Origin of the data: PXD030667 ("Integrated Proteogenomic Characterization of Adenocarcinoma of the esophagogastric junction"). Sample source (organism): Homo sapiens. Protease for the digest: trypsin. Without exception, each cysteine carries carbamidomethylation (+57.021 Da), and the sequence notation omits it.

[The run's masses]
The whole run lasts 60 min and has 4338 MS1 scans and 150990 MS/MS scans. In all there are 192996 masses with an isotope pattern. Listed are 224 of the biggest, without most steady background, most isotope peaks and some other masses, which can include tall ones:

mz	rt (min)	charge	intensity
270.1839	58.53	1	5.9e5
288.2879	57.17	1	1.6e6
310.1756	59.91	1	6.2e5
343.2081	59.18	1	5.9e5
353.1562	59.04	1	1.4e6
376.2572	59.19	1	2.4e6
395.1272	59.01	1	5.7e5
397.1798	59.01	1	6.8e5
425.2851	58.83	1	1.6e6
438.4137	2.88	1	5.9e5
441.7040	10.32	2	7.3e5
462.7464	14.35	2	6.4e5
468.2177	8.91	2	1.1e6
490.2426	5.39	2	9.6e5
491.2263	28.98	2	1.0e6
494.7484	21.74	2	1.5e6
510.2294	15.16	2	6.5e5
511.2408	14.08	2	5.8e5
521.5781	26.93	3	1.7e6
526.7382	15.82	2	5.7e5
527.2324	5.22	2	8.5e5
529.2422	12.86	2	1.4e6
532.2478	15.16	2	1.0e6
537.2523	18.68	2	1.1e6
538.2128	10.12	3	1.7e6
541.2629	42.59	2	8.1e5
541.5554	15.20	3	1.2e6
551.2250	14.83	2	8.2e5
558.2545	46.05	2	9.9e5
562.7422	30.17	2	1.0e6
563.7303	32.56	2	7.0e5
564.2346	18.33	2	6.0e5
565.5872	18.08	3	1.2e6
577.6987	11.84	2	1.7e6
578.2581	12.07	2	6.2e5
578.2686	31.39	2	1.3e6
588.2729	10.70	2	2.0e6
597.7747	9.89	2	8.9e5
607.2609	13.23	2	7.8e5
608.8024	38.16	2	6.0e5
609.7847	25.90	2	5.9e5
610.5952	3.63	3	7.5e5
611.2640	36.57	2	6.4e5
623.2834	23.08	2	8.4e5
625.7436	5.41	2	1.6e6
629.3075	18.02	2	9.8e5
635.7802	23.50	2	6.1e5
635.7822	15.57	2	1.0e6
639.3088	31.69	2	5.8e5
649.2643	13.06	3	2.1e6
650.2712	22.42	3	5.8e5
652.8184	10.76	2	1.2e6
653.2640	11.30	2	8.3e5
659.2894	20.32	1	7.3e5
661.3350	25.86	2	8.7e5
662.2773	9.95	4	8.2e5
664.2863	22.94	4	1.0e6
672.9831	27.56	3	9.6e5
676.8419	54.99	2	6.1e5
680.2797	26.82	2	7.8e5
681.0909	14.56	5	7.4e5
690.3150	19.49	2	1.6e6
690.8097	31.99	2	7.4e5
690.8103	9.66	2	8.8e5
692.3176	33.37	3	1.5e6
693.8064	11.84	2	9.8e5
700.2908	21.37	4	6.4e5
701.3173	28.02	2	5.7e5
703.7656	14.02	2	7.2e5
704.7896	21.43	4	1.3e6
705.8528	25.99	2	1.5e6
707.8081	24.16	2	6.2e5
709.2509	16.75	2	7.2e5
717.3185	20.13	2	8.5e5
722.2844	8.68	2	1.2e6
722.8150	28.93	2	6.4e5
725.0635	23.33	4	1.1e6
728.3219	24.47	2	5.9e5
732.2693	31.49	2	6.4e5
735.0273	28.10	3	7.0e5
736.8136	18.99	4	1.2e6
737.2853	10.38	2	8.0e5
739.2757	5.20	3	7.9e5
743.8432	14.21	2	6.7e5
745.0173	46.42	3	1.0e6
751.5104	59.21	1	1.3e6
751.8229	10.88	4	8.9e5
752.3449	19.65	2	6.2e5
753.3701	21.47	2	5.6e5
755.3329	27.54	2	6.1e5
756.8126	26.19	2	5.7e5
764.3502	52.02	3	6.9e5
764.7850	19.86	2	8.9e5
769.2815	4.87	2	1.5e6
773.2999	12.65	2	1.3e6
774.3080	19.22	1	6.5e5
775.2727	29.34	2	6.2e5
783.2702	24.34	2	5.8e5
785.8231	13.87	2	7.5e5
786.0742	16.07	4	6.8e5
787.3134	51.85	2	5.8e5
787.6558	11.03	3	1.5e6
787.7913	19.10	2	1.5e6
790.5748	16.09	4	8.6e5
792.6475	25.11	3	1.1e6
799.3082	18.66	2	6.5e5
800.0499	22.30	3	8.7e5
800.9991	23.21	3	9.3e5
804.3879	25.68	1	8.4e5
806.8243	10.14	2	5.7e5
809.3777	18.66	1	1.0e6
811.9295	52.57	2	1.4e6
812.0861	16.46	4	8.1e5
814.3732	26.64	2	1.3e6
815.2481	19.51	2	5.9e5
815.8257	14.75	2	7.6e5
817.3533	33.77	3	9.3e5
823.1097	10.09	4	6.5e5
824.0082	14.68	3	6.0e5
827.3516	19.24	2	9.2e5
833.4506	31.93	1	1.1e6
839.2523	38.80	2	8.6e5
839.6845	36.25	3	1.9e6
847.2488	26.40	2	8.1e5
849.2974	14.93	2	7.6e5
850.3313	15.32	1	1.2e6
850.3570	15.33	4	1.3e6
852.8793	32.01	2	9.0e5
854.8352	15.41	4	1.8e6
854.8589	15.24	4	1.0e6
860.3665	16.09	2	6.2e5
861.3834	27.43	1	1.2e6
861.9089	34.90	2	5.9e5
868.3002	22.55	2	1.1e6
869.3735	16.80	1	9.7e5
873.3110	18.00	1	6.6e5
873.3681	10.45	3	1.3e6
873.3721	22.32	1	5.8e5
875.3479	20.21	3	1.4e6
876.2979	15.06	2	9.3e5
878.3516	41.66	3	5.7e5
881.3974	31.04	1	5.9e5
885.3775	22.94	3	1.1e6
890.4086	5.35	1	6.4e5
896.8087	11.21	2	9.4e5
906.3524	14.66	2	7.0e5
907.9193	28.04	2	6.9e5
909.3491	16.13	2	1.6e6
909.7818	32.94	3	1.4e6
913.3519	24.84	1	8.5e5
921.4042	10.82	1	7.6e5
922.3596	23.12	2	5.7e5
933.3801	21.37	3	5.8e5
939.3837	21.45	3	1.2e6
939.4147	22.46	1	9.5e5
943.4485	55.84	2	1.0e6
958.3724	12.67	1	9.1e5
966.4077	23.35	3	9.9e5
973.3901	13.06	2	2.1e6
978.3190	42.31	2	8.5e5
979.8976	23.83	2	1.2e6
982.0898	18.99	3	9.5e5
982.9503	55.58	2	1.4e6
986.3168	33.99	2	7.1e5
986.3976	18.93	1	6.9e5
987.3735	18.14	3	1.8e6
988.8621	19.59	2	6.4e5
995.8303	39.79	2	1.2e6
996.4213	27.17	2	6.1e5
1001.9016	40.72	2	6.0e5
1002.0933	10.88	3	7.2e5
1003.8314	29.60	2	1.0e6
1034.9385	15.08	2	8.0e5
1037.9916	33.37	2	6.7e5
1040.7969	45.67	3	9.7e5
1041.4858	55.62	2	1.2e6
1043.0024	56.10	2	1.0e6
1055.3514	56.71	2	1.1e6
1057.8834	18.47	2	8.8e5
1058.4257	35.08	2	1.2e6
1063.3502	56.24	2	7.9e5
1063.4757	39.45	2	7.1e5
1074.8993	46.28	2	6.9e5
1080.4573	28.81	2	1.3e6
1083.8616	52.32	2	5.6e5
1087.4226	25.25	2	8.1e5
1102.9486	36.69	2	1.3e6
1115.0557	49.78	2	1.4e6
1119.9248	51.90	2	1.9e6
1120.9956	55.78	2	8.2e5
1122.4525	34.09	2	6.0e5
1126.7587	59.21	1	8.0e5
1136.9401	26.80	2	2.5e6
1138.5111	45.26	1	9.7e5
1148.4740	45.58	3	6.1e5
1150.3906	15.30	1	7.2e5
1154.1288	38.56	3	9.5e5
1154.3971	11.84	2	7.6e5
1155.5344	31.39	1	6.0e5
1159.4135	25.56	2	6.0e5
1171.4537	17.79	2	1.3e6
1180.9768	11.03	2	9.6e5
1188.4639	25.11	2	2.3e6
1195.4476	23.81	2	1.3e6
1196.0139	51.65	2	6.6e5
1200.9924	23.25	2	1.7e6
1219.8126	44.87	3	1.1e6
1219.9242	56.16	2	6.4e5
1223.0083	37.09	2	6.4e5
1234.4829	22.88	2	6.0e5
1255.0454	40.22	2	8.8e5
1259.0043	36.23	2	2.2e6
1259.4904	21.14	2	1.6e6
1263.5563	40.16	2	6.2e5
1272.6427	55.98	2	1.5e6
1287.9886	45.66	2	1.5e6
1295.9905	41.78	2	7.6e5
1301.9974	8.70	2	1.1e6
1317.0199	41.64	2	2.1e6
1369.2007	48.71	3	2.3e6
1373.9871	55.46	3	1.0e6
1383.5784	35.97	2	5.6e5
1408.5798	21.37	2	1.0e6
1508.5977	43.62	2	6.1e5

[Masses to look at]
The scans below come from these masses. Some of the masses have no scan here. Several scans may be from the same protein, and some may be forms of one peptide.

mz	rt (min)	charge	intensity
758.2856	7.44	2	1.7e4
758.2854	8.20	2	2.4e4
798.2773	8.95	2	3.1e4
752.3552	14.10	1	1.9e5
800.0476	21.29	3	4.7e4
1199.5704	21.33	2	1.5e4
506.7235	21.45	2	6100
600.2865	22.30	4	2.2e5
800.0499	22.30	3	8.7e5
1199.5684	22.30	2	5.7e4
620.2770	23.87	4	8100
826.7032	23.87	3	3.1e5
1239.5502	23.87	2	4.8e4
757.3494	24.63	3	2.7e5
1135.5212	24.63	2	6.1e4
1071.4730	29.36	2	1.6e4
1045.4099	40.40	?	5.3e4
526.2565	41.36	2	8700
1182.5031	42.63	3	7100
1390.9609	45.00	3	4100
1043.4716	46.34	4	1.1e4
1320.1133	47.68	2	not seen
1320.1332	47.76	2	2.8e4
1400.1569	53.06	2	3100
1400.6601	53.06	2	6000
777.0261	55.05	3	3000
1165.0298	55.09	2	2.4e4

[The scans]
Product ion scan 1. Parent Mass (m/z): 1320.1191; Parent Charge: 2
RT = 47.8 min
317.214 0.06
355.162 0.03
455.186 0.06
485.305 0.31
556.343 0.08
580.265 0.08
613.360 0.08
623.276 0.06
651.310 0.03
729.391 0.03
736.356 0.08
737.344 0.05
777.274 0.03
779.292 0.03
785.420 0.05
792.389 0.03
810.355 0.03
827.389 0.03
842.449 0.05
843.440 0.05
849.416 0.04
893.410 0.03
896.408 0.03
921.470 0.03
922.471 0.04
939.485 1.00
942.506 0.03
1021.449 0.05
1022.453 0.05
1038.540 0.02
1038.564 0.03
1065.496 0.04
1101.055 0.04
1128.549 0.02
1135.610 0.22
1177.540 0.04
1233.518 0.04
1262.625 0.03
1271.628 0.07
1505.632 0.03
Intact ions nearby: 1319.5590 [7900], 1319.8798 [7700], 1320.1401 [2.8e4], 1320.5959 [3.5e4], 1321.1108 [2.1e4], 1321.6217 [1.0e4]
Sequence: GDLGPAS[+79.9663]PSQELGSQPVPGGDGAPALGK - about even; else GDLGPASPSQELGS[+79.9663]QPVPGGDGAPALGK - less likely; else GDLGPASPS[+79.9663]QELGSQPVPGGDGAPALGK - less likely
Ion assignments, assuming the first:
317.21: y3
485.31: y5
556.34: y6
613.36: y7
785.42: y9
842.45: y10
939.49: y11
1038.56: y12
1135.61: y13
1177.54: y25²⁺
921.47: y11-H2O
922.47: y11-NH3
1128.55: y25-H3PO4²⁺
580.27: b7-H3PO4
1021.45: b11-H3PO4
455.19: PGGDGA internal
1022.45: b11-H3PO4 iso1

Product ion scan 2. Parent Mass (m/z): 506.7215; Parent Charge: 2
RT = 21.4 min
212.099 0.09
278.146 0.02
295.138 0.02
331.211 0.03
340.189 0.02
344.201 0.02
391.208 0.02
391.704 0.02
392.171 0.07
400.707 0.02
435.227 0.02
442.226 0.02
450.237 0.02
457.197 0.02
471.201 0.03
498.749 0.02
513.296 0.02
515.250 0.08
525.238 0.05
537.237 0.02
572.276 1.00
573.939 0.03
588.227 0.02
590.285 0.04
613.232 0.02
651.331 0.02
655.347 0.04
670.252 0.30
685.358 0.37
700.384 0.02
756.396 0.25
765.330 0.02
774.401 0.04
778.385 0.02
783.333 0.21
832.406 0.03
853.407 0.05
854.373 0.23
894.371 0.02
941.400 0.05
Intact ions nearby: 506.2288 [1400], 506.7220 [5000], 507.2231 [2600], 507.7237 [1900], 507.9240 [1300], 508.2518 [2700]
Sequence: ASALGS[+79.9663]DGVR - almost certain
Ion assignments:
331.21: y3
613.23: y5
670.25: y6
783.33: y7
392.17: y7²⁺
854.37: y8
941.40: y9
471.20: y9²⁺
515.25: y5-H3PO4
572.28: y6-H3PO4
685.36: y7-H3PO4
765.33: y7-H2O
756.40: y8-H3PO4
212.10: b3-H2O

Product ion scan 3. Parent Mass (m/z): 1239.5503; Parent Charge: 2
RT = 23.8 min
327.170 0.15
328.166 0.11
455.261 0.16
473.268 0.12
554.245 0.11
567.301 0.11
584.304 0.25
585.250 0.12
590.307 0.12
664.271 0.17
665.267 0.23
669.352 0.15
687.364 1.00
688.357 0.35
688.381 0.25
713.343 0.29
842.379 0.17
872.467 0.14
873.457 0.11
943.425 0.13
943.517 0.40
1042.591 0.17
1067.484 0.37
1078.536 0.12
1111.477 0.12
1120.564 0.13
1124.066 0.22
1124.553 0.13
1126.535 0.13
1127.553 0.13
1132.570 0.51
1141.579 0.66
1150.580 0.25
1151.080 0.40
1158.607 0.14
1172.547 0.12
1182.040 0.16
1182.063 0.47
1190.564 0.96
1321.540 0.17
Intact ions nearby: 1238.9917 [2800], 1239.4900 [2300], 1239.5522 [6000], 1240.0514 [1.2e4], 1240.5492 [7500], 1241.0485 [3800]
Sequence: KES[+79.9663]KEEETS[+79.9663]IDVAGKPNEVTK - highly likely; else KES[+79.9663]KEEET[+79.9663]SIDVAGKPNEVTK - less likely
Ion assignments, assuming the first:
590.31: y5
687.36: y6
872.47: y8
943.52: y9
1042.59: y10
669.35: y6-H2O
1126.54: y20-H3PO4²⁺
327.17: b3-H3PO4
455.26: b4-H3PO4
584.30: b5-H3PO4
664.27: b5-H2O
665.27: b5-NH3
713.34: b6-H3PO4
842.38: b7-H3PO4
943.43: b8-H3PO4
1190.56: precursor-H3PO4²⁺

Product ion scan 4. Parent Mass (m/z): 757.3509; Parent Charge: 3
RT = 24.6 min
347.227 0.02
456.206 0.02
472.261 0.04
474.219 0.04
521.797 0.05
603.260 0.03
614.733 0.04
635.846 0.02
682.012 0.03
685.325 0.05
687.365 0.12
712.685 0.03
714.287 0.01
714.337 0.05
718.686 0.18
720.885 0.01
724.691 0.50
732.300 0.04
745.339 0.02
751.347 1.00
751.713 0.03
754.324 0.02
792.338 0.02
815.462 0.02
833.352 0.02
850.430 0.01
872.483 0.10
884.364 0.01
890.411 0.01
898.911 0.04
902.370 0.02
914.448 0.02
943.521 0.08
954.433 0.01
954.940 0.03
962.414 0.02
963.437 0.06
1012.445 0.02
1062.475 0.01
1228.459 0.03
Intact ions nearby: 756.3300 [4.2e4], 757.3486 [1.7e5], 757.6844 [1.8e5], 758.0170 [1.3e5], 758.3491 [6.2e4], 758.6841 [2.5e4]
Against scan 3, the neutral mass is about 208.06 Da lighter. The peaks in common include that scan's y6, y8 and y9.
Sequence: ESKEEETS[+79.9663]IDVAGKPNEVTK - highly likely
Ion assignments:
347.23: y3
687.37: y6
815.46: y7
872.48: y8
943.52: y9
472.26: y9²⁺
521.80: y10²⁺
635.85: y12²⁺
898.91: y16²⁺
963.44: y17²⁺
685.33: y18³⁺
714.34: y19³⁺
474.22: b4
603.26: b5
732.30: b6
833.35: b7
1228.46: b10
614.73: b10²⁺
792.34: b14²⁺
962.41: b17²⁺
1062.48: b19²⁺
720.89: y14-H3PO4²⁺
890.41: y16-NH3²⁺
914.45: y17-H3PO4²⁺
954.43: y17-H2O²⁺
954.94: y17-NH3²⁺
456.21: b4-H2O
714.29: b6-H2O
902.37: b8-H3PO4
724.69: precursor-H3PO4³⁺
751.35: precursor-H2O³⁺

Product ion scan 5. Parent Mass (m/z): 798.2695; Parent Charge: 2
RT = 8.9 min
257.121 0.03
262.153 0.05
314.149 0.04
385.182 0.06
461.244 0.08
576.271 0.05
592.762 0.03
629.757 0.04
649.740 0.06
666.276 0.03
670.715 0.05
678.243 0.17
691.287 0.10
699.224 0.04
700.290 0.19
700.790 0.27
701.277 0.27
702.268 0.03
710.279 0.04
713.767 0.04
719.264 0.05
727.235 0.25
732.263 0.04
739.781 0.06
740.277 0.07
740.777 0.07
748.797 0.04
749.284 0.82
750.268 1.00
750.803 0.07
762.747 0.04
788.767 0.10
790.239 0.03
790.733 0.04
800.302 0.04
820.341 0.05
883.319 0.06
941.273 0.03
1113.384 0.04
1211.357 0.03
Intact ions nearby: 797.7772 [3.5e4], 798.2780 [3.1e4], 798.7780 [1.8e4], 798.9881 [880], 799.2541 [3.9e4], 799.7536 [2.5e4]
Sequence: AAGGGAGS[+79.9663]S[+79.9663]EDDAQSR - almost certain
Ion assignments:
262.15: y2
461.24: y4
576.27: y5
691.29: y6
820.34: y7
1211.36: y10
727.24: y14²⁺
762.75: y15²⁺
257.12: b4
314.15: b5
385.18: b6
1113.38: y10-H3PO4
649.74: y13-H3PO4²⁺
678.24: y14-H3PO4²⁺
713.77: y15-H3PO4²⁺
749.28: precursor-H3PO4²⁺

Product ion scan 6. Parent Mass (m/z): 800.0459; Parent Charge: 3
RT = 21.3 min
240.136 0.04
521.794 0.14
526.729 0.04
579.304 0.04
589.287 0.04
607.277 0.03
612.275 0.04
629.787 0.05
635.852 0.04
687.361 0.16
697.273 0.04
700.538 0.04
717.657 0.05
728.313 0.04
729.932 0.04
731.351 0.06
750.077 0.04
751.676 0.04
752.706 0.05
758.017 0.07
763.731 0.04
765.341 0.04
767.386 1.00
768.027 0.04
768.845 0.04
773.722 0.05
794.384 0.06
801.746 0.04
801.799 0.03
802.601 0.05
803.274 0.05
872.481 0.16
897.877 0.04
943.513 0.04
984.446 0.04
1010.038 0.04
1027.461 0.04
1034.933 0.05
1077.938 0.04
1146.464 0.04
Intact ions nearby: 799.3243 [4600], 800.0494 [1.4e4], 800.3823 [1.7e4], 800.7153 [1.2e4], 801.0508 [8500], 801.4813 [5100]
Compared with scan 3, this peptide measures about 79.97 Da lighter. Shared peaks include that scan's y6, y8 and y9.
Sequence: KESKEEETS[+79.9663]IDVAGKPNEVTK - more likely than not; else KESKEEET[+79.9663]SIDVAGKPNEVTK - less likely
Ion assignments, assuming the first:
687.36: y6
872.48: y8
943.51: y9
521.79: y10²⁺
579.30: y11²⁺
635.85: y12²⁺
731.35: b6
728.31: b12²⁺
240.14: b2-H2O
629.79: b11-H3PO4²⁺
767.39: precursor-H3PO4³⁺

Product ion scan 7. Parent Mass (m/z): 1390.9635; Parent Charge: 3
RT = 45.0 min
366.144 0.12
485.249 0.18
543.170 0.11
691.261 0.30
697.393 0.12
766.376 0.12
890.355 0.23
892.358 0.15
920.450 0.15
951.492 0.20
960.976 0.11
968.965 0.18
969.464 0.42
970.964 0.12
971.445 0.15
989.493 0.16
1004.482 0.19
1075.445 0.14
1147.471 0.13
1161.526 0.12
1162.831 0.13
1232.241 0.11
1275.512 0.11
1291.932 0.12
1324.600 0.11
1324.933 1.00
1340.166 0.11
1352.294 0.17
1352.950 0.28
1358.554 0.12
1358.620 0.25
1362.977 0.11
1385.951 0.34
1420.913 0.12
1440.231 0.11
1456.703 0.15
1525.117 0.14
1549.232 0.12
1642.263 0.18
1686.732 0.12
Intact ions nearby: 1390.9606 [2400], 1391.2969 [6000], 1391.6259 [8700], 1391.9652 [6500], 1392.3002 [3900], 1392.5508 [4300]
Sequence: AQPSS[+79.9663]PLEGQAEGVETTGSQEAPGGGHSPSPPDQQPIYFR - about even; else AQPS[+79.9663]SPLEGQAEGVETTGSQEAPGGGHSPSPPDQQPIYFR - less likely
Ion assignments, assuming the first:
485.25: y3
951.49: y7
766.38: y13²⁺
920.45: y17²⁺
968.97: y18²⁺
1004.48: y19²⁺
890.36: b8
1075.45: b10
1275.51: b12
969.46: y18²⁺ iso1

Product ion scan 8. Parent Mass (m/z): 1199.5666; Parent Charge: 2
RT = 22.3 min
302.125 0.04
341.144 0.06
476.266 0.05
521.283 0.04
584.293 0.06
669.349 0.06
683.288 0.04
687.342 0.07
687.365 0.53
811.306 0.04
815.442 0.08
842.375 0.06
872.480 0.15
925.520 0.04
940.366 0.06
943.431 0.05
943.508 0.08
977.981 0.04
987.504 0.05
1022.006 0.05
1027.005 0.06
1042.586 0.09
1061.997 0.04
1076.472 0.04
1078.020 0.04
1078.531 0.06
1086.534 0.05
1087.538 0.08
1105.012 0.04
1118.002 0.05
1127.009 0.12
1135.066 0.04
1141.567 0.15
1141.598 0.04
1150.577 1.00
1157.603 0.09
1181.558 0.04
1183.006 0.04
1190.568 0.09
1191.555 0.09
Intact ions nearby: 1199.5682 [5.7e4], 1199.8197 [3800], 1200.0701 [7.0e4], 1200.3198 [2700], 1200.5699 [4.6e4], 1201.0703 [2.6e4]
Relative to scan 3, the neutral mass is about 79.97 Da lighter. The peaks in common include scan 3's y6, y8, y9 and y10.
Sequence: KES[+79.9663]KEEETSIDVAGKPNEVTK - highly likely
Ion assignments:
476.27: y4
687.37: y6
872.48: y8
943.51: y9
1042.59: y10
1157.60: y11
987.50: y18²⁺
940.37: b7
669.35: y6-H2O
925.52: y9-H2O
1022.01: y19-H3PO4²⁺
1062.00: y19-H2O²⁺
1086.53: y20-H3PO4²⁺
1127.01: y20-NH3²⁺
584.29: b5-H3PO4
842.38: b7-H3PO4
943.43: b8-H3PO4
1027.01: b19-H3PO4²⁺
1118.00: b20-NH3²⁺
1150.58: precursor-H3PO4²⁺
1190.57: precursor-H2O²⁺
341.14: PNE internal

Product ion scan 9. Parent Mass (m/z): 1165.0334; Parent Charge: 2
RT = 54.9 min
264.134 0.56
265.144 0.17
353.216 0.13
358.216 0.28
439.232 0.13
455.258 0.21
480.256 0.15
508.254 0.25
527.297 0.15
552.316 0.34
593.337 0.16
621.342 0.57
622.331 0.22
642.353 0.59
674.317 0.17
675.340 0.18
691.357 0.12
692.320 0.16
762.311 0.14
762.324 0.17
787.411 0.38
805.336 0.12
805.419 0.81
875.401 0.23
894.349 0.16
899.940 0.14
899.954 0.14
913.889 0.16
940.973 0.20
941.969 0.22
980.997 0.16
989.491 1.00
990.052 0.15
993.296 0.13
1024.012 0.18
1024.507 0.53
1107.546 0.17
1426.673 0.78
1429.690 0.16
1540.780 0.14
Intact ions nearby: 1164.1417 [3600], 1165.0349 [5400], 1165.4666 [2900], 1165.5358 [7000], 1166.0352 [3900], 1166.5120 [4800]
Sequence: PSS[+79.9663]PPPFLPAASEEAEPAEGLR - about even
Ion assignments:
642.35: y6
1426.67: y14
940.97: y18²⁺
989.49: y19²⁺
527.30: y5-H2O
981.00: y19-NH3²⁺
1024.01: y20-H3PO4²⁺
805.42: b8-H3PO4
353.22: LPAA internal
439.23: PPPF internal
552.32: PPPFL internal

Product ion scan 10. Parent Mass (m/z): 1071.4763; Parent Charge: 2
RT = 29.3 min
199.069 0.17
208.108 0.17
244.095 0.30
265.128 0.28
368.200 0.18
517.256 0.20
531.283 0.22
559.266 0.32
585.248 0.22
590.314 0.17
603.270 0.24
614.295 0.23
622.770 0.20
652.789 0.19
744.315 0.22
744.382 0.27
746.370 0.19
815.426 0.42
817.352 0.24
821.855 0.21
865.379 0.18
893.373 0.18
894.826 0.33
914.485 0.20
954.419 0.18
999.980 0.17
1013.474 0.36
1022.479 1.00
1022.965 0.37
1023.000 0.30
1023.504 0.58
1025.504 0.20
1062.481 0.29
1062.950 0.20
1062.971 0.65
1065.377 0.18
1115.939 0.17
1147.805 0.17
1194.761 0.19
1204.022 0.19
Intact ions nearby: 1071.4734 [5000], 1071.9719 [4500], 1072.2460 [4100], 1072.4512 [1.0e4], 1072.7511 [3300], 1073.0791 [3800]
Compared with scan 4, the neutral mass is about 128.09 Da lighter. Moved by the same mass: scan 4's y6 to 559.27 (y5 here), y8 to 744.38 (y7 here), y9 to 815.43 (y8 here).
Sequence: ES[+79.9663]KEEETSIDVAGKPNEVT - about even; else ESKEEETS[+79.9663]IDVAGKPNEVT - less likely; else ESKEEET[+79.9663]SIDVAGKPNEVT - less likely
Ion assignments, assuming the first:
559.27: y5
744.38: y7
815.43: y8
914.49: y9
199.07: b2-H3PO4
585.25: b5-H3PO4
1022.48: precursor-H3PO4²⁺
1062.48: precursor-H2O²⁺
1062.97: precursor-NH3²⁺

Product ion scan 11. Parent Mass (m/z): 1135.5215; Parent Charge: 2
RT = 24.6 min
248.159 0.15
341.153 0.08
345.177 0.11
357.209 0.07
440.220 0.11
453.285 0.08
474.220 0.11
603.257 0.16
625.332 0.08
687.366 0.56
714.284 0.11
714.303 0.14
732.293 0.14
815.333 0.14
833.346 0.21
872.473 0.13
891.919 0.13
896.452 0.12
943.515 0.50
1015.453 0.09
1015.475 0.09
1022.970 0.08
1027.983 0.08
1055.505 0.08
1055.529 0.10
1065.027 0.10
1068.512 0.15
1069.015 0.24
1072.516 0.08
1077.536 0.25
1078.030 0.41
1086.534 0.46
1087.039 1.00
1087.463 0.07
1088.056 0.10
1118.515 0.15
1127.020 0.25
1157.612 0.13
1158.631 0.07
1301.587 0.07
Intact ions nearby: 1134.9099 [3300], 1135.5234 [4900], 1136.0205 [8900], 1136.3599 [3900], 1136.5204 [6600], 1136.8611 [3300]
Same neutral mass as scan 4, at another charge and at about the same time. Recurring here: that scan's b4, b5, b6, b7, y6, y8 and y9.
Sequence: ESKEEETS[+79.9663]IDVAGKPNEVTK - highly likely; else ESKEEET[+79.9663]SIDVAGKPNEVTK - less likely
Ion assignments, assuming the first:
248.16: y2
687.37: y6
872.47: y8
943.52: y9
1157.61: y11
345.18: b3
474.22: b4
603.26: b5
732.29: b6
833.35: b7
714.30: b6-H2O
815.33: b7-H2O
1015.45: b9-H3PO4
1086.53: precursor-H3PO4²⁺
1127.02: precursor-NH3²⁺
1087.04: precursor-H3PO4²⁺ iso1

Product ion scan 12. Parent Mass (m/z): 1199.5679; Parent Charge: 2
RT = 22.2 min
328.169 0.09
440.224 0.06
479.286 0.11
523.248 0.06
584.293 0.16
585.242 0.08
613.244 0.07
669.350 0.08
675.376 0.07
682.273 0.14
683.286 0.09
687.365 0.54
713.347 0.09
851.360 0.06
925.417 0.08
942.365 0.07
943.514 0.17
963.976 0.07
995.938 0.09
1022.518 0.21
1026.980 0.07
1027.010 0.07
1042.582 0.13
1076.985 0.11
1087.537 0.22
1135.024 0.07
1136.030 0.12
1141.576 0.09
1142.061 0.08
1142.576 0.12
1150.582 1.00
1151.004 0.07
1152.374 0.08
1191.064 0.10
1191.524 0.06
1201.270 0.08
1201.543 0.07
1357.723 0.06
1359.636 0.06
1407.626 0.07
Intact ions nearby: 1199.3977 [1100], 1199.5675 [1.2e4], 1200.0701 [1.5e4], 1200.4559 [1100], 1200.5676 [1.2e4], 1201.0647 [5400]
The same precursor as scan 8 and at about the same time. Recurring here: scan 8's y6, y9 and y10.
Sequence: KES[+79.9663]KEEETSIDVAGKPNEVTK - more likely than not; else KESKEEET[+79.9663]SIDVAGKPNEVTK - less likely; else KESKEEETS[+79.9663]IDVAGKPNEVTK - less likely
Ion assignments, assuming the first:
687.37: y6
943.51: y9
1042.58: y10
1357.72: y13
682.27: b5
669.35: y6-H2O
713.35: b6-H3PO4
1150.58: precursor-H3PO4²⁺

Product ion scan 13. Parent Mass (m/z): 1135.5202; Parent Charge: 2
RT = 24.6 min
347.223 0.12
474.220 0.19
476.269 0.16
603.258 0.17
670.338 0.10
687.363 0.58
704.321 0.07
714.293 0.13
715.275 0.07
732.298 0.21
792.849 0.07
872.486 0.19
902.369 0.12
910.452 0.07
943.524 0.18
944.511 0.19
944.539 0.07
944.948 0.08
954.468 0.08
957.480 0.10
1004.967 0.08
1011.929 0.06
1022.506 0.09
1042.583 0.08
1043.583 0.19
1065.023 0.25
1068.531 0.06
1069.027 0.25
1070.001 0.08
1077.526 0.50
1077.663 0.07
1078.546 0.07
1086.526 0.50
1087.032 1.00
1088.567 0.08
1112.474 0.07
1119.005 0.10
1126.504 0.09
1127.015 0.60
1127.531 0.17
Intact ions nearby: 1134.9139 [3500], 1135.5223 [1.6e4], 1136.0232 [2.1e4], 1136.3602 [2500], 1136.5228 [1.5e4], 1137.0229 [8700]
The same precursor as scan 11 and at about the same time. Recurring here: scan 11's b4, b5, b6, y6, y8 and y9.
Sequence: ESKEEETS[+79.9663]IDVAGKPNEVTK - more likely than not; else ESKEEET[+79.9663]SIDVAGKPNEVTK - less likely
Ion assignments, assuming the first:
347.22: y3
476.27: y4
687.36: y6
872.49: y8
943.52: y9
1042.58: y10
474.22: b4
603.26: b5
732.30: b6
1011.93: b18²⁺
670.34: y6-NH3
714.29: b6-H2O
715.28: b6-NH3
902.37: b8-H3PO4
1086.53: precursor-H3PO4²⁺
1126.50: precursor-H2O²⁺
1127.02: precursor-NH3²⁺
1087.03: precursor-H3PO4²⁺ iso1

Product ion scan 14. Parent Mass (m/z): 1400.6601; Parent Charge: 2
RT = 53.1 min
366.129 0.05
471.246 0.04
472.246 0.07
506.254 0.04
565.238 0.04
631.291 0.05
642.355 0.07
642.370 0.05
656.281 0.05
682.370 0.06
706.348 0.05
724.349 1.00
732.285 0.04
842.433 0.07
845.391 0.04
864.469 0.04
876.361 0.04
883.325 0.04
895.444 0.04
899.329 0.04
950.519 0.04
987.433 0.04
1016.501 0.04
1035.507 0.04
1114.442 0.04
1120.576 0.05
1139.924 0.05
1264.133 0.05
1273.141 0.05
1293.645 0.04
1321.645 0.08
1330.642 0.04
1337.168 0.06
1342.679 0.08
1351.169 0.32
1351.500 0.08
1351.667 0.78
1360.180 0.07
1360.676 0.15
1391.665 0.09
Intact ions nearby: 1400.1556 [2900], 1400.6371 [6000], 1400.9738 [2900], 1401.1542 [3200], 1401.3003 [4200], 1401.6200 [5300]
Sequence: WQRPSS[+79.9663]PPPFLPAASEEAEPAEGLR via the M+1 peak - about even; else WQRPS[+79.9663]SPPPFLPAASEEAEPAEGLR via the M+1 peak - less likely
Ion assignments, assuming the first:
642.36: y6
842.43: y8
471.25: b3
724.35: b6-H3PO4
1264.13: b24-H3PO4²⁺
1351.17: precursor-H3PO4²⁺
1391.67: precursor-NH3²⁺
1351.67: precursor-H3PO4²⁺ iso1

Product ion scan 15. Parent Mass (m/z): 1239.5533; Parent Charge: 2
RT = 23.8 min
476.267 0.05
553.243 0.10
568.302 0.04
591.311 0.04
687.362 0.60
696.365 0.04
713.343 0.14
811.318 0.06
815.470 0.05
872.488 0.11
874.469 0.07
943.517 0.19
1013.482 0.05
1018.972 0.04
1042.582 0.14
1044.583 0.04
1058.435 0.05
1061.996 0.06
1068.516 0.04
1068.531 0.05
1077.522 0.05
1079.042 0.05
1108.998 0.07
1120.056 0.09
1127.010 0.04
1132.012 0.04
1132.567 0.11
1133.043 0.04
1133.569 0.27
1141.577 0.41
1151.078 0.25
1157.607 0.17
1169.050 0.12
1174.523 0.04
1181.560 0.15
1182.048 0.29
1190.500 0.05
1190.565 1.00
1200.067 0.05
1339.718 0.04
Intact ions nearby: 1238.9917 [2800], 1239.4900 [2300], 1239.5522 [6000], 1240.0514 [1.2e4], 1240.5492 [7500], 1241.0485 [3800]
Same precursor as scan 3 and at about the same time. The peaks in common include scan 3's y6, y9 and y10.
Sequence: KES[+79.9663]KEEETS[+79.9663]IDVAGKPNEVTK - about even; else KES[+79.9663]KEEET[+79.9663]SIDVAGKPNEVTK - about even
Ion assignments, assuming the first:
476.27: y4
687.36: y6
872.49: y8
943.52: y9
1042.58: y10
1157.61: y11
811.32: b6
1339.72: y13-H3PO4
1018.97: y18-NH3²⁺
1062.00: y19-H3PO4²⁺
713.34: b6-H3PO4
1190.57: precursor-H3PO4²⁺

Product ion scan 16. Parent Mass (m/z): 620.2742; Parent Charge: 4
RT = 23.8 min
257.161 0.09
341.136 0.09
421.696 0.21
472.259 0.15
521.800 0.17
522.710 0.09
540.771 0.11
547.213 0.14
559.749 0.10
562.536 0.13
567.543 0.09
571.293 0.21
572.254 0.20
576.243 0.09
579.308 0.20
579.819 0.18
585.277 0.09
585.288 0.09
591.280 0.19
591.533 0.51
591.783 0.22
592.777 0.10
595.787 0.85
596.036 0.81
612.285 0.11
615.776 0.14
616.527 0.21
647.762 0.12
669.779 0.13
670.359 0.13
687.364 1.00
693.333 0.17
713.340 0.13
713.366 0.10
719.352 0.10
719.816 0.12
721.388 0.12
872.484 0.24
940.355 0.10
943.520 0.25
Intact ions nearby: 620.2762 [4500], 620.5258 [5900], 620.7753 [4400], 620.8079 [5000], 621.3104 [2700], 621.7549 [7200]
The same neutral mass as scan 3, in a different charge state and at about the same time. The peaks in common include that scan's y6, y8 and y9.
Sequence: KES[+79.9663]KEEETS[+79.9663]IDVAGKPNEVTK - highly likely
Ion assignments:
687.36: y6
872.48: y8
943.52: y9
472.26: y9²⁺
521.80: y10²⁺
579.31: y11²⁺
719.35: y13²⁺
940.36: b7
670.36: y13-H3PO4²⁺
713.34: b6-H3PO4
421.70: b7-H3PO4²⁺
669.78: b11-H3PO4²⁺
595.79: precursor-H3PO4⁴⁺
615.78: precursor-H2O⁴⁺
257.16: AGK internal
596.04: precursor-H3PO4⁴⁺ iso1

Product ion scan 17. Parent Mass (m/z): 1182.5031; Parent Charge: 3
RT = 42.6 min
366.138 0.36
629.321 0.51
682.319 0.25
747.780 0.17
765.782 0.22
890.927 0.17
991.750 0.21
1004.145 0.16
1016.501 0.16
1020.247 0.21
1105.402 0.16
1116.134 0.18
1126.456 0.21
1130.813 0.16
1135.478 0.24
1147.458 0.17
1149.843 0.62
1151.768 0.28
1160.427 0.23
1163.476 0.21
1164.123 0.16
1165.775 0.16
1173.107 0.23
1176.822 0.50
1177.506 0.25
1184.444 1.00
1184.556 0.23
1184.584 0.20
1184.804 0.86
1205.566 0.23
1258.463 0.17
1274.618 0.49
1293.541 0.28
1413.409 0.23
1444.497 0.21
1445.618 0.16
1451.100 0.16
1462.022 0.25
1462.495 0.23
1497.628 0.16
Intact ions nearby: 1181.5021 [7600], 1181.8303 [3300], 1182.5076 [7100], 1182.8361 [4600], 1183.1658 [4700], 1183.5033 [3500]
Sequence: no reliable match

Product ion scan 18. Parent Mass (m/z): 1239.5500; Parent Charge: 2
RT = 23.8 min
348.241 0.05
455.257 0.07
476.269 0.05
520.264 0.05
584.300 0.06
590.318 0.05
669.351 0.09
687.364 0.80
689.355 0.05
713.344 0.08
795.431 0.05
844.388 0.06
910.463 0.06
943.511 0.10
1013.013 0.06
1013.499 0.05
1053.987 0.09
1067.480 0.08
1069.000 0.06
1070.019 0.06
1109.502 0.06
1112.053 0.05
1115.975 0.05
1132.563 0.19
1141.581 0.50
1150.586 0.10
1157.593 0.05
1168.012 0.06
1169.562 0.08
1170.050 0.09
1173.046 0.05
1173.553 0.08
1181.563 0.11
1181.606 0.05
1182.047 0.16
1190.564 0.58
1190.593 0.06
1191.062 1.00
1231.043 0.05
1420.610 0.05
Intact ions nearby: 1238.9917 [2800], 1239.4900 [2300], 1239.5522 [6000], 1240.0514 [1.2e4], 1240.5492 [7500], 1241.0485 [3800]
Sequence: KES[+79.9663]KEEETS[+79.9663]IDVAGKPNEVTK - about even; else KES[+79.9663]KEEET[+79.9663]SIDVAGKPNEVTK - less likely; else KESKEEET[+79.9663]S[+79.9663]IDVAGKPNEVTK - less likely
Ion assignments, assuming the first:
476.27: y4
590.32: y5
687.36: y6
943.51: y9
1115.98: b19²⁺
669.35: y6-H2O
455.26: b4-H3PO4
584.30: b5-H3PO4
713.34: b6-H3PO4
1190.56: precursor-H3PO4²⁺
1231.04: precursor-NH3²⁺
1191.06: precursor-H3PO4²⁺ iso1

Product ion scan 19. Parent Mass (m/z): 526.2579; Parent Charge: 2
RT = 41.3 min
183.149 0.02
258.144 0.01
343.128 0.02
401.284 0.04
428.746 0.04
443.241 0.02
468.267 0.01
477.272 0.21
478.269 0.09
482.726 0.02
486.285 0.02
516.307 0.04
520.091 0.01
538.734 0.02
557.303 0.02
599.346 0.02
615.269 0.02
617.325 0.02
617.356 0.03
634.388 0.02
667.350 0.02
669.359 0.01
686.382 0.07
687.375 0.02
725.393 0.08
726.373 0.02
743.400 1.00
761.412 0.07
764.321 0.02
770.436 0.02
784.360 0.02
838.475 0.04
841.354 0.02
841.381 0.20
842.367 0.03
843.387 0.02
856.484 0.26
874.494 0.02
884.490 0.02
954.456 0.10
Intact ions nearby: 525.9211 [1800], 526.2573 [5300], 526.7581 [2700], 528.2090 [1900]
Sequence: PIGS[+79.9663]TDLLR - highly likely; else PIGST[+79.9663]DLLR - less likely
Ion assignments, assuming the first:
401.28: y3
516.31: y4
617.36: y5
784.36: y6
841.38: y7
954.46: y8
764.32: b7
599.35: y5-H2O
686.38: y6-H3PO4
743.40: y7-H3PO4
856.48: y8-H3PO4
428.75: y8-H3PO4²⁺
183.15: a2
477.27: precursor-H3PO4²⁺

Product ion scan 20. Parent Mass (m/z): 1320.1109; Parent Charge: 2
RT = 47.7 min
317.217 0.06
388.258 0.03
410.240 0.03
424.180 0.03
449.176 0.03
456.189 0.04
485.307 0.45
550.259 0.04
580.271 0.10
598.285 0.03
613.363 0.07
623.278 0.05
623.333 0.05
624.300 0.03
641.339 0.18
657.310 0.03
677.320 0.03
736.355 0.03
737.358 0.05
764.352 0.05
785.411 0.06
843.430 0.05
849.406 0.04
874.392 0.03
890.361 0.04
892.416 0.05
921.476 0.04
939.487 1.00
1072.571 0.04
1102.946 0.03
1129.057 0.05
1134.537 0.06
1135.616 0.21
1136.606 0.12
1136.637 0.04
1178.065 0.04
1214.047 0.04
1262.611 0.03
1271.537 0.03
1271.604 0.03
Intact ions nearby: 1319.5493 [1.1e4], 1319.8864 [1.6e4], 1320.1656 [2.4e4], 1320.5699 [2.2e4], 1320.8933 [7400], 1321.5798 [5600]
Sequence: GDLGPASPS[+79.9663]QELGSQPVPGGDGAPALGK - about even; else GDLGPASPSQELGS[+79.9663]QPVPGGDGAPALGK - less likely; else GDLGPAS[+79.9663]PSQELGSQPVPGGDGAPALGK - less likely
Ion assignments, assuming the first:
317.22: y3
388.26: y4
485.31: y5
613.36: y7
785.41: y9
939.49: y11
1135.62: y13
598.29: b7
921.48: y11-H2O
623.33: y14-H2O²⁺
580.27: b7-H2O
677.32: b8-H2O
764.35: b9-H3PO4
892.42: b10-H3PO4
1134.54: b12-H3PO4
1271.54: b13-H2O

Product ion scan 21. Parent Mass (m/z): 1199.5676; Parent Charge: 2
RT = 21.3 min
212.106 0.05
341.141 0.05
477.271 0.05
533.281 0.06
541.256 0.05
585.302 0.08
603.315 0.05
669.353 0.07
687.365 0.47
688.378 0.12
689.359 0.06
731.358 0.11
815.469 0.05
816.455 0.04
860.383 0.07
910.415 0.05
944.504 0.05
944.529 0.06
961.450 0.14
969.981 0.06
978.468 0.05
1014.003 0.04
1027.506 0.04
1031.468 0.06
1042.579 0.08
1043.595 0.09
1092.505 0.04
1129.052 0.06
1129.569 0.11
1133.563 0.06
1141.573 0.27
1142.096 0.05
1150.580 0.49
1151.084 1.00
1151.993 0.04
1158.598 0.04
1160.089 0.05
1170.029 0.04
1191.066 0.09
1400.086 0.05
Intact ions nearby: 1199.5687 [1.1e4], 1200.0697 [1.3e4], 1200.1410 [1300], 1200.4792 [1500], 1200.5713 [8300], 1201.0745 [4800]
Relative to scan 4, the neutral mass is about 128.09 Da heavier. Shared peaks include that scan's y6 and y7. Shifted by that mass: scan 4's b5 to 731.36 (b6 here), b6 to 860.38 (b7 here), b7 to 961.45 (b8 here).
Sequence: KESKEEETS[+79.9663]IDVAGKPNEVTK - highly likely
Ion assignments:
687.37: y6
815.47: y7
1042.58: y10
1027.51: y18²⁺
731.36: b6
860.38: b7
961.45: b8
669.35: y6-H2O
1150.58: precursor-H3PO4²⁺
1191.07: precursor-NH3²⁺
1151.08: precursor-H3PO4²⁺ iso1

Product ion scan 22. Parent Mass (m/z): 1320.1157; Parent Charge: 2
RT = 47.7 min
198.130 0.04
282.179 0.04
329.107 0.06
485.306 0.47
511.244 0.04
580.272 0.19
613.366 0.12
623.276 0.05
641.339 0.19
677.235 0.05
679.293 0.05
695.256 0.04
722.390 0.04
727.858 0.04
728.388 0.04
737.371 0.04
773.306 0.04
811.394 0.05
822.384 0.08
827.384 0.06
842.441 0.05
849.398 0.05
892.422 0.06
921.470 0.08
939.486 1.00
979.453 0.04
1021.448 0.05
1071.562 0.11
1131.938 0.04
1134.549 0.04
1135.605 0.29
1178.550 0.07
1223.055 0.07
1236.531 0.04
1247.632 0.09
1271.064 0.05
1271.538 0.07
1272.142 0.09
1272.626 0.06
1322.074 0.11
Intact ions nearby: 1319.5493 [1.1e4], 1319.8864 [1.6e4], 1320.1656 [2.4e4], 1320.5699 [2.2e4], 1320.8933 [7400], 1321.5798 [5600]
Sequence: GDLGPAS[+79.9663]PSQELGSQPVPGGDGAPALGK - more likely than not; else GDLGPASPSQELGS[+79.9663]QPVPGGDGAPALGK - less likely; else GDLGPASPS[+79.9663]QELGSQPVPGGDGAPALGK - less likely
Ion assignments, assuming the first:
485.31: y5
613.37: y7
728.39: y8
842.44: y10
939.49: y11
1135.61: y13
511.24: b6
921.47: y11-H2O
580.27: b7-H3PO4
892.42: b10-H3PO4
1021.45: b11-H3PO4
1134.55: b12-H3PO4
1271.54: b13-H2O
282.18: PAL internal

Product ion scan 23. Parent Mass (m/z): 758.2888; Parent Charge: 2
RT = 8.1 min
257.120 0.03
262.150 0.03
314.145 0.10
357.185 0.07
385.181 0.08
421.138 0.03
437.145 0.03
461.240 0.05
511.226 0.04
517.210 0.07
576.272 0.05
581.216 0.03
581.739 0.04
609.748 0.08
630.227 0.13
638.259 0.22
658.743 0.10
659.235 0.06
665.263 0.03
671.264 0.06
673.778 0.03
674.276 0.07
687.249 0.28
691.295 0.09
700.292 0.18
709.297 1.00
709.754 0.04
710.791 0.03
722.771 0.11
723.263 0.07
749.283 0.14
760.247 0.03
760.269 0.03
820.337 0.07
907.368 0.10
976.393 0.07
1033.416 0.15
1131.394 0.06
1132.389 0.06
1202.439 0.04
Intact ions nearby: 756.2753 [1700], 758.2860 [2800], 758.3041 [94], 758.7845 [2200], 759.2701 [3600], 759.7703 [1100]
Compared with scan 5, the neutral mass is about 79.96 Da lighter. Recurring here: scan 5's b4, b5, b6, y2, y4, y5, y6 and y7. Moved by the same mass, divided by the ion's charge: scan 5's y10 to 1131.39, y14²⁺ to 687.25, y15²⁺ to 722.77.
Sequence: AAGGGAGS[+79.9663]SEDDAQSR - almost certain
Ion assignments:
262.15: y2
461.24: y4
576.27: y5
691.30: y6
820.34: y7
907.37: y8
1131.39: y10
1202.44: y11
630.23: y12²⁺
658.74: y13²⁺
687.25: y14²⁺
722.77: y15²⁺
257.12: b4
314.15: b5
385.18: b6
674.28: y6-NH3
976.39: y9-H3PO4
1033.42: y10-H3PO4
517.21: y10-H3PO4²⁺
609.75: y13-H3PO4²⁺
638.26: y14-H3PO4²⁺
673.78: y15-H3PO4²⁺
511.23: b8-H3PO4
357.19: a6
709.30: precursor-H3PO4²⁺
749.28: precursor-H2O²⁺
1132.39: y10 iso1

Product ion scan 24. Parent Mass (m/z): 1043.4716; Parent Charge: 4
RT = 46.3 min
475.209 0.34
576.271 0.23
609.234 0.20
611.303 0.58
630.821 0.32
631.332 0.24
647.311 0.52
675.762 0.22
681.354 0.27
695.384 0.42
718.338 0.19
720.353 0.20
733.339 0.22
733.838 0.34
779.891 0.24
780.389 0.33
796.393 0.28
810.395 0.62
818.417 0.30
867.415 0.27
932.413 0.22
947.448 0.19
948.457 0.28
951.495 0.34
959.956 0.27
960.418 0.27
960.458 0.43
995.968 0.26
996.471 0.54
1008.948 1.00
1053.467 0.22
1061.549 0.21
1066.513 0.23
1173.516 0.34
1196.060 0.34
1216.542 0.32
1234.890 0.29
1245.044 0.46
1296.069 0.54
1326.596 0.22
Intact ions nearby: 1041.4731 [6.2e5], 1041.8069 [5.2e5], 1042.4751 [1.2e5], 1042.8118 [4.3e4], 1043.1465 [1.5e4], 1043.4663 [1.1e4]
Sequence: AQPSSPLEGQAEGVETTGSQEAPGGGHSPS[+79.9663]PPDQQPIYFR - about even; else AQPSSPLEGQAEGVETTGSQEAPGGGHS[+79.9663]PSPPDQQPIYFR - less likely
Ion assignments, assuming the first:
695.38: y5
951.50: y7
630.82: y10²⁺
960.42: y17²⁺
1008.95: y18²⁺
1216.54: y22²⁺
1245.04: y23²⁺
681.35: b7
810.40: b8
867.42: b9
1066.51: b11
959.96: y18-H3PO4²⁺
1196.06: y23-H3PO4²⁺
611.30: PSSPLE internal
960.46: y18-H3PO4²⁺ iso1

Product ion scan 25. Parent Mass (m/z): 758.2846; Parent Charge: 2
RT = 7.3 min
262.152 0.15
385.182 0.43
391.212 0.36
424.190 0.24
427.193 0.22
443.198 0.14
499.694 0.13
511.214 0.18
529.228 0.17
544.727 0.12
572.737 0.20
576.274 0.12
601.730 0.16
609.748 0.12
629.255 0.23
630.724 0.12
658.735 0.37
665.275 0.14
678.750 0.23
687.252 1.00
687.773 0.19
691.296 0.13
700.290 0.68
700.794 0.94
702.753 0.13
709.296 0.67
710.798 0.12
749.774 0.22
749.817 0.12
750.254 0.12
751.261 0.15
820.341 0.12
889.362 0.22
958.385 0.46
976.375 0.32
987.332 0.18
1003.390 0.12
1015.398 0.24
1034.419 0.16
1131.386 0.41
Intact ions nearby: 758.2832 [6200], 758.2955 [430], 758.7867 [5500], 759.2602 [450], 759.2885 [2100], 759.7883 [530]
Same precursor as scan 23. A modification may sit on another residue here, which would move the fragments between the two sites. The peaks in common include scan 23's b6, y2, y5, y6, y7, y10, y13²⁺ and y14²⁺.
Sequence: AAGGGAGSS[+79.9663]EDDAQSR - almost certain
Ion assignments:
262.15: y2
576.27: y5
691.30: y6
820.34: y7
987.33: y8
1131.39: y10
601.73: y11²⁺
658.74: y13²⁺
687.25: y14²⁺
385.18: b6
529.23: b8
889.36: y8-H3PO4
609.75: y13-H3PO4²⁺
678.75: y14-NH3²⁺
424.19: b7-H2O
709.30: precursor-H3PO4²⁺
749.77: precursor-NH3²⁺

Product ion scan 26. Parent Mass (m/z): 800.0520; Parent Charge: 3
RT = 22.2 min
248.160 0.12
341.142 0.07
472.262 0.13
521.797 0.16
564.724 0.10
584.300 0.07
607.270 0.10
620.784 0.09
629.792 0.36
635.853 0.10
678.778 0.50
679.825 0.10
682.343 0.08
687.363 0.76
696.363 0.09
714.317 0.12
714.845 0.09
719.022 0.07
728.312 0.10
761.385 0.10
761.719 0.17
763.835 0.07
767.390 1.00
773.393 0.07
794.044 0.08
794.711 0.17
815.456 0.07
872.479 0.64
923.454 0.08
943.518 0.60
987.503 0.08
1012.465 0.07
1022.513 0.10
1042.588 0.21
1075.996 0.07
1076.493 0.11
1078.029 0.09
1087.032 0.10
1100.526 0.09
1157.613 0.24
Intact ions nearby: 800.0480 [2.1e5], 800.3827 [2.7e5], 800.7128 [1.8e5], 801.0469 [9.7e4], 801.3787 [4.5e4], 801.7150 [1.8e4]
The same neutral mass as scan 21, in a different charge state. A modification may sit on another residue here, which would move the fragments between the two sites. Shared peaks include that scan's y6, y7 and y10.
Sequence: KES[+79.9663]KEEETSIDVAGKPNEVTK - highly likely; else KESKEEETS[+79.9663]IDVAGKPNEVTK - less likely
Ion assignments, assuming the first:
248.16: y2
687.36: y6
815.46: y7
872.48: y8
943.52: y9
472.26: y9²⁺
1042.59: y10
521.80: y10²⁺
1157.61: y11
635.85: y12²⁺
923.45: y17²⁺
987.50: y18²⁺
564.72: b9²⁺
678.78: b11²⁺
728.31: b12²⁺
763.84: b13²⁺
1076.00: b19²⁺
584.30: b5-H3PO4
629.79: b11-H3PO4²⁺
714.85: b13-H3PO4²⁺
767.39: precursor-H3PO4³⁺
794.04: precursor-H2O³⁺
341.14: PNE internal
1076.49: b19²⁺ iso1

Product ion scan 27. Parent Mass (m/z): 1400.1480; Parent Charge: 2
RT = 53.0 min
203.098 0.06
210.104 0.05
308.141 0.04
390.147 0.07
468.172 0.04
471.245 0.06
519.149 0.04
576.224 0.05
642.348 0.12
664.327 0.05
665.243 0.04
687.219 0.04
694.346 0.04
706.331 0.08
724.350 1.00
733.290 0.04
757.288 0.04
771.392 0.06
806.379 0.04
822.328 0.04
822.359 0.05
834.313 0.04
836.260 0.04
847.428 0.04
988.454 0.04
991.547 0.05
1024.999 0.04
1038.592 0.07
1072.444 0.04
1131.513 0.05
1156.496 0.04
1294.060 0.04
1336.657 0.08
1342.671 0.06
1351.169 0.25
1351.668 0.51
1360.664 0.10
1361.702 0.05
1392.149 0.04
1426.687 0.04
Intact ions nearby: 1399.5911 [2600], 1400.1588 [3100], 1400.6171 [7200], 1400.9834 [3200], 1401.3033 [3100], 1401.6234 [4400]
Sequence: WQRPSS[+79.9663]PPPFLPAASEEAEPAEGLR - about even
Ion assignments:
642.35: y6
771.39: y7
1426.69: y14
471.25: b3
822.33: b6
724.35: b6-H3PO4
1351.17: precursor-H3PO4²⁺
1351.67: precursor-H3PO4²⁺ iso1

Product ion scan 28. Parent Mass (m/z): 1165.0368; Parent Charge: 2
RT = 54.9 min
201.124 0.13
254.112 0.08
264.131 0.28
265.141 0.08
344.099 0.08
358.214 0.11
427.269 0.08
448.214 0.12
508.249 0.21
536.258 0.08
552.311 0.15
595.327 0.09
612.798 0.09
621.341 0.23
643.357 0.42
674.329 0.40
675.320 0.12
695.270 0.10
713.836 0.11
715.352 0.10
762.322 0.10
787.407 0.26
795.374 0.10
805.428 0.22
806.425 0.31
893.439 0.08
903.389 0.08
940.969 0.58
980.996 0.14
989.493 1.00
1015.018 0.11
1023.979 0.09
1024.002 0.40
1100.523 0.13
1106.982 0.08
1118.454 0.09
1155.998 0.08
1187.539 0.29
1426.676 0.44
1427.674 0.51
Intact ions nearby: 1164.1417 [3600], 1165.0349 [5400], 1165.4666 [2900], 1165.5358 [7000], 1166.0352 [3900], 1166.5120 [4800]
Sequence: PSS[+79.9663]PPPFLPAASEEAEPAEGLR - highly likely; else PS[+79.9663]SPPPFLPAASEEAEPAEGLR - less likely
Ion assignments, assuming the first:
1100.52: y10
1187.54: y11
1426.68: y14
713.84: y14²⁺
940.97: y18²⁺
989.49: y19²⁺
903.39: b8
981.00: y19-NH3²⁺
1024.00: y20-H3PO4²⁺
254.11: b3-H3PO4
448.21: b5-H3PO4
805.43: b8-H3PO4
552.31: PPPFL internal
1427.67: y14 iso1

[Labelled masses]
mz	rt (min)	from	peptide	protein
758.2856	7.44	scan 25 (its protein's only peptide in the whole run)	AAGGGAGSS[+79.9663]EDDAQSR	GOLPH3 (rests on one peptide)
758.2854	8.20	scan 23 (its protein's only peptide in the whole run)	AAGGGAGS[+79.9663]SEDDAQSR	GOLPH3 (rests on one peptide)
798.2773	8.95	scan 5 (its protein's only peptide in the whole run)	AAGGGAGS[+79.9663]S[+79.9663]EDDAQSR	GOLPH3 (rests on one peptide)
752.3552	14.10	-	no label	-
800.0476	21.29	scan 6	KESKEEETS[+79.9663]IDVAGKPNEVTK (site uncertain)	SLC16A1
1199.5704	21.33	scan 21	KESKEEETS[+79.9663]IDVAGKPNEVTK	SLC16A1
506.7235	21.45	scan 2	ASALGS[+79.9663]DGVR	MYO1C
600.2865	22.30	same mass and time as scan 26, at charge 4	KES[+79.9663]KEEETSIDVAGKPNEVTK (site uncertain)	SLC16A1
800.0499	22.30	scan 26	KES[+79.9663]KEEETSIDVAGKPNEVTK (site uncertain)	SLC16A1
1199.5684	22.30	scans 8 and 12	KES[+79.9663]KEEETSIDVAGKPNEVTK	SLC16A1
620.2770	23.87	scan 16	KES[+79.9663]KEEETS[+79.9663]IDVAGKPNEVTK	SLC16A1
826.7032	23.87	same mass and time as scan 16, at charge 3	KES[+79.9663]KEEETS[+79.9663]IDVAGKPNEVTK	SLC16A1
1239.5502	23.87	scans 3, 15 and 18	KES[+79.9663]KEEETS[+79.9663]IDVAGKPNEVTK (site uncertain)	SLC16A1
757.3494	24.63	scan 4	ESKEEETS[+79.9663]IDVAGKPNEVTK	SLC16A1
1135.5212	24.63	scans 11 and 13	ESKEEETS[+79.9663]IDVAGKPNEVTK (site uncertain)	SLC16A1
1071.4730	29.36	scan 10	ES[+79.9663]KEEETSIDVAGKPNEVT (site uncertain)	SLC16A1
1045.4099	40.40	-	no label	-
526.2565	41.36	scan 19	PIGS[+79.9663]TDLLR (site uncertain)	ATG2A
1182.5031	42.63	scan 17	no label	-
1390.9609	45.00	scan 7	AQPSS[+79.9663]PLEGQAEGVETTGSQEAPGGGHSPSPPDQQPIYFR (only a guess)	ATG2A, if the peptide is right
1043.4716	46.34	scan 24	AQPSSPLEGQAEGVETTGSQEAPGGGHSPS[+79.9663]PPDQQPIYFR (site uncertain)	ATG2A
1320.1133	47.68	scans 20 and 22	GDLGPAS[+79.9663]PSQELGSQPVPGGDGAPALGK (site uncertain)	TPRN
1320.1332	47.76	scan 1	GDLGPAS[+79.9663]PSQELGSQPVPGGDGAPALGK (site uncertain)	TPRN
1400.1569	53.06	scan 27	WQRPSS[+79.9663]PPPFLPAASEEAEPAEGLR (uncertain)	TPRN, if the peptide is right
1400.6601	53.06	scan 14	WQRPSS[+79.9663]PPPFLPAASEEAEPAEGLR via the M+1 peak (uncertain)	TPRN, if the peptide is right
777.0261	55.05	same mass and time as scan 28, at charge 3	PSS[+79.9663]PPPFLPAASEEAEPAEGLR (site uncertain)	TPRN
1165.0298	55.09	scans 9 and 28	PSS[+79.9663]PPPFLPAASEEAEPAEGLR (site uncertain)	TPRN

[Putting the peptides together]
- Scans 1, 20, 22 and 28: 2 peptides of Taperin (TPRN, Q4KMQ1). These scans cover residues 356-383 and 416-437 of its 711 residues. Scans 9, 14 and 27 may belong here too.
- Scans 3, 4, 6, 8, 10, 11, 12, 13, 15, 16, 18, 21 and 26: 3 peptides of Monocarboxylate transporter 1 (SLC16A1, P53985). These scans cover residues 459-479 of its 500 residues.
- Scans 19 and 24: 2 peptides of Autophagy-related protein 2 homolog A (ATG2A, Q2TAZ0). These scans cover residues 1399-1407 and 1626-1665 of its 1938 residues. Scan 7 may belong here too.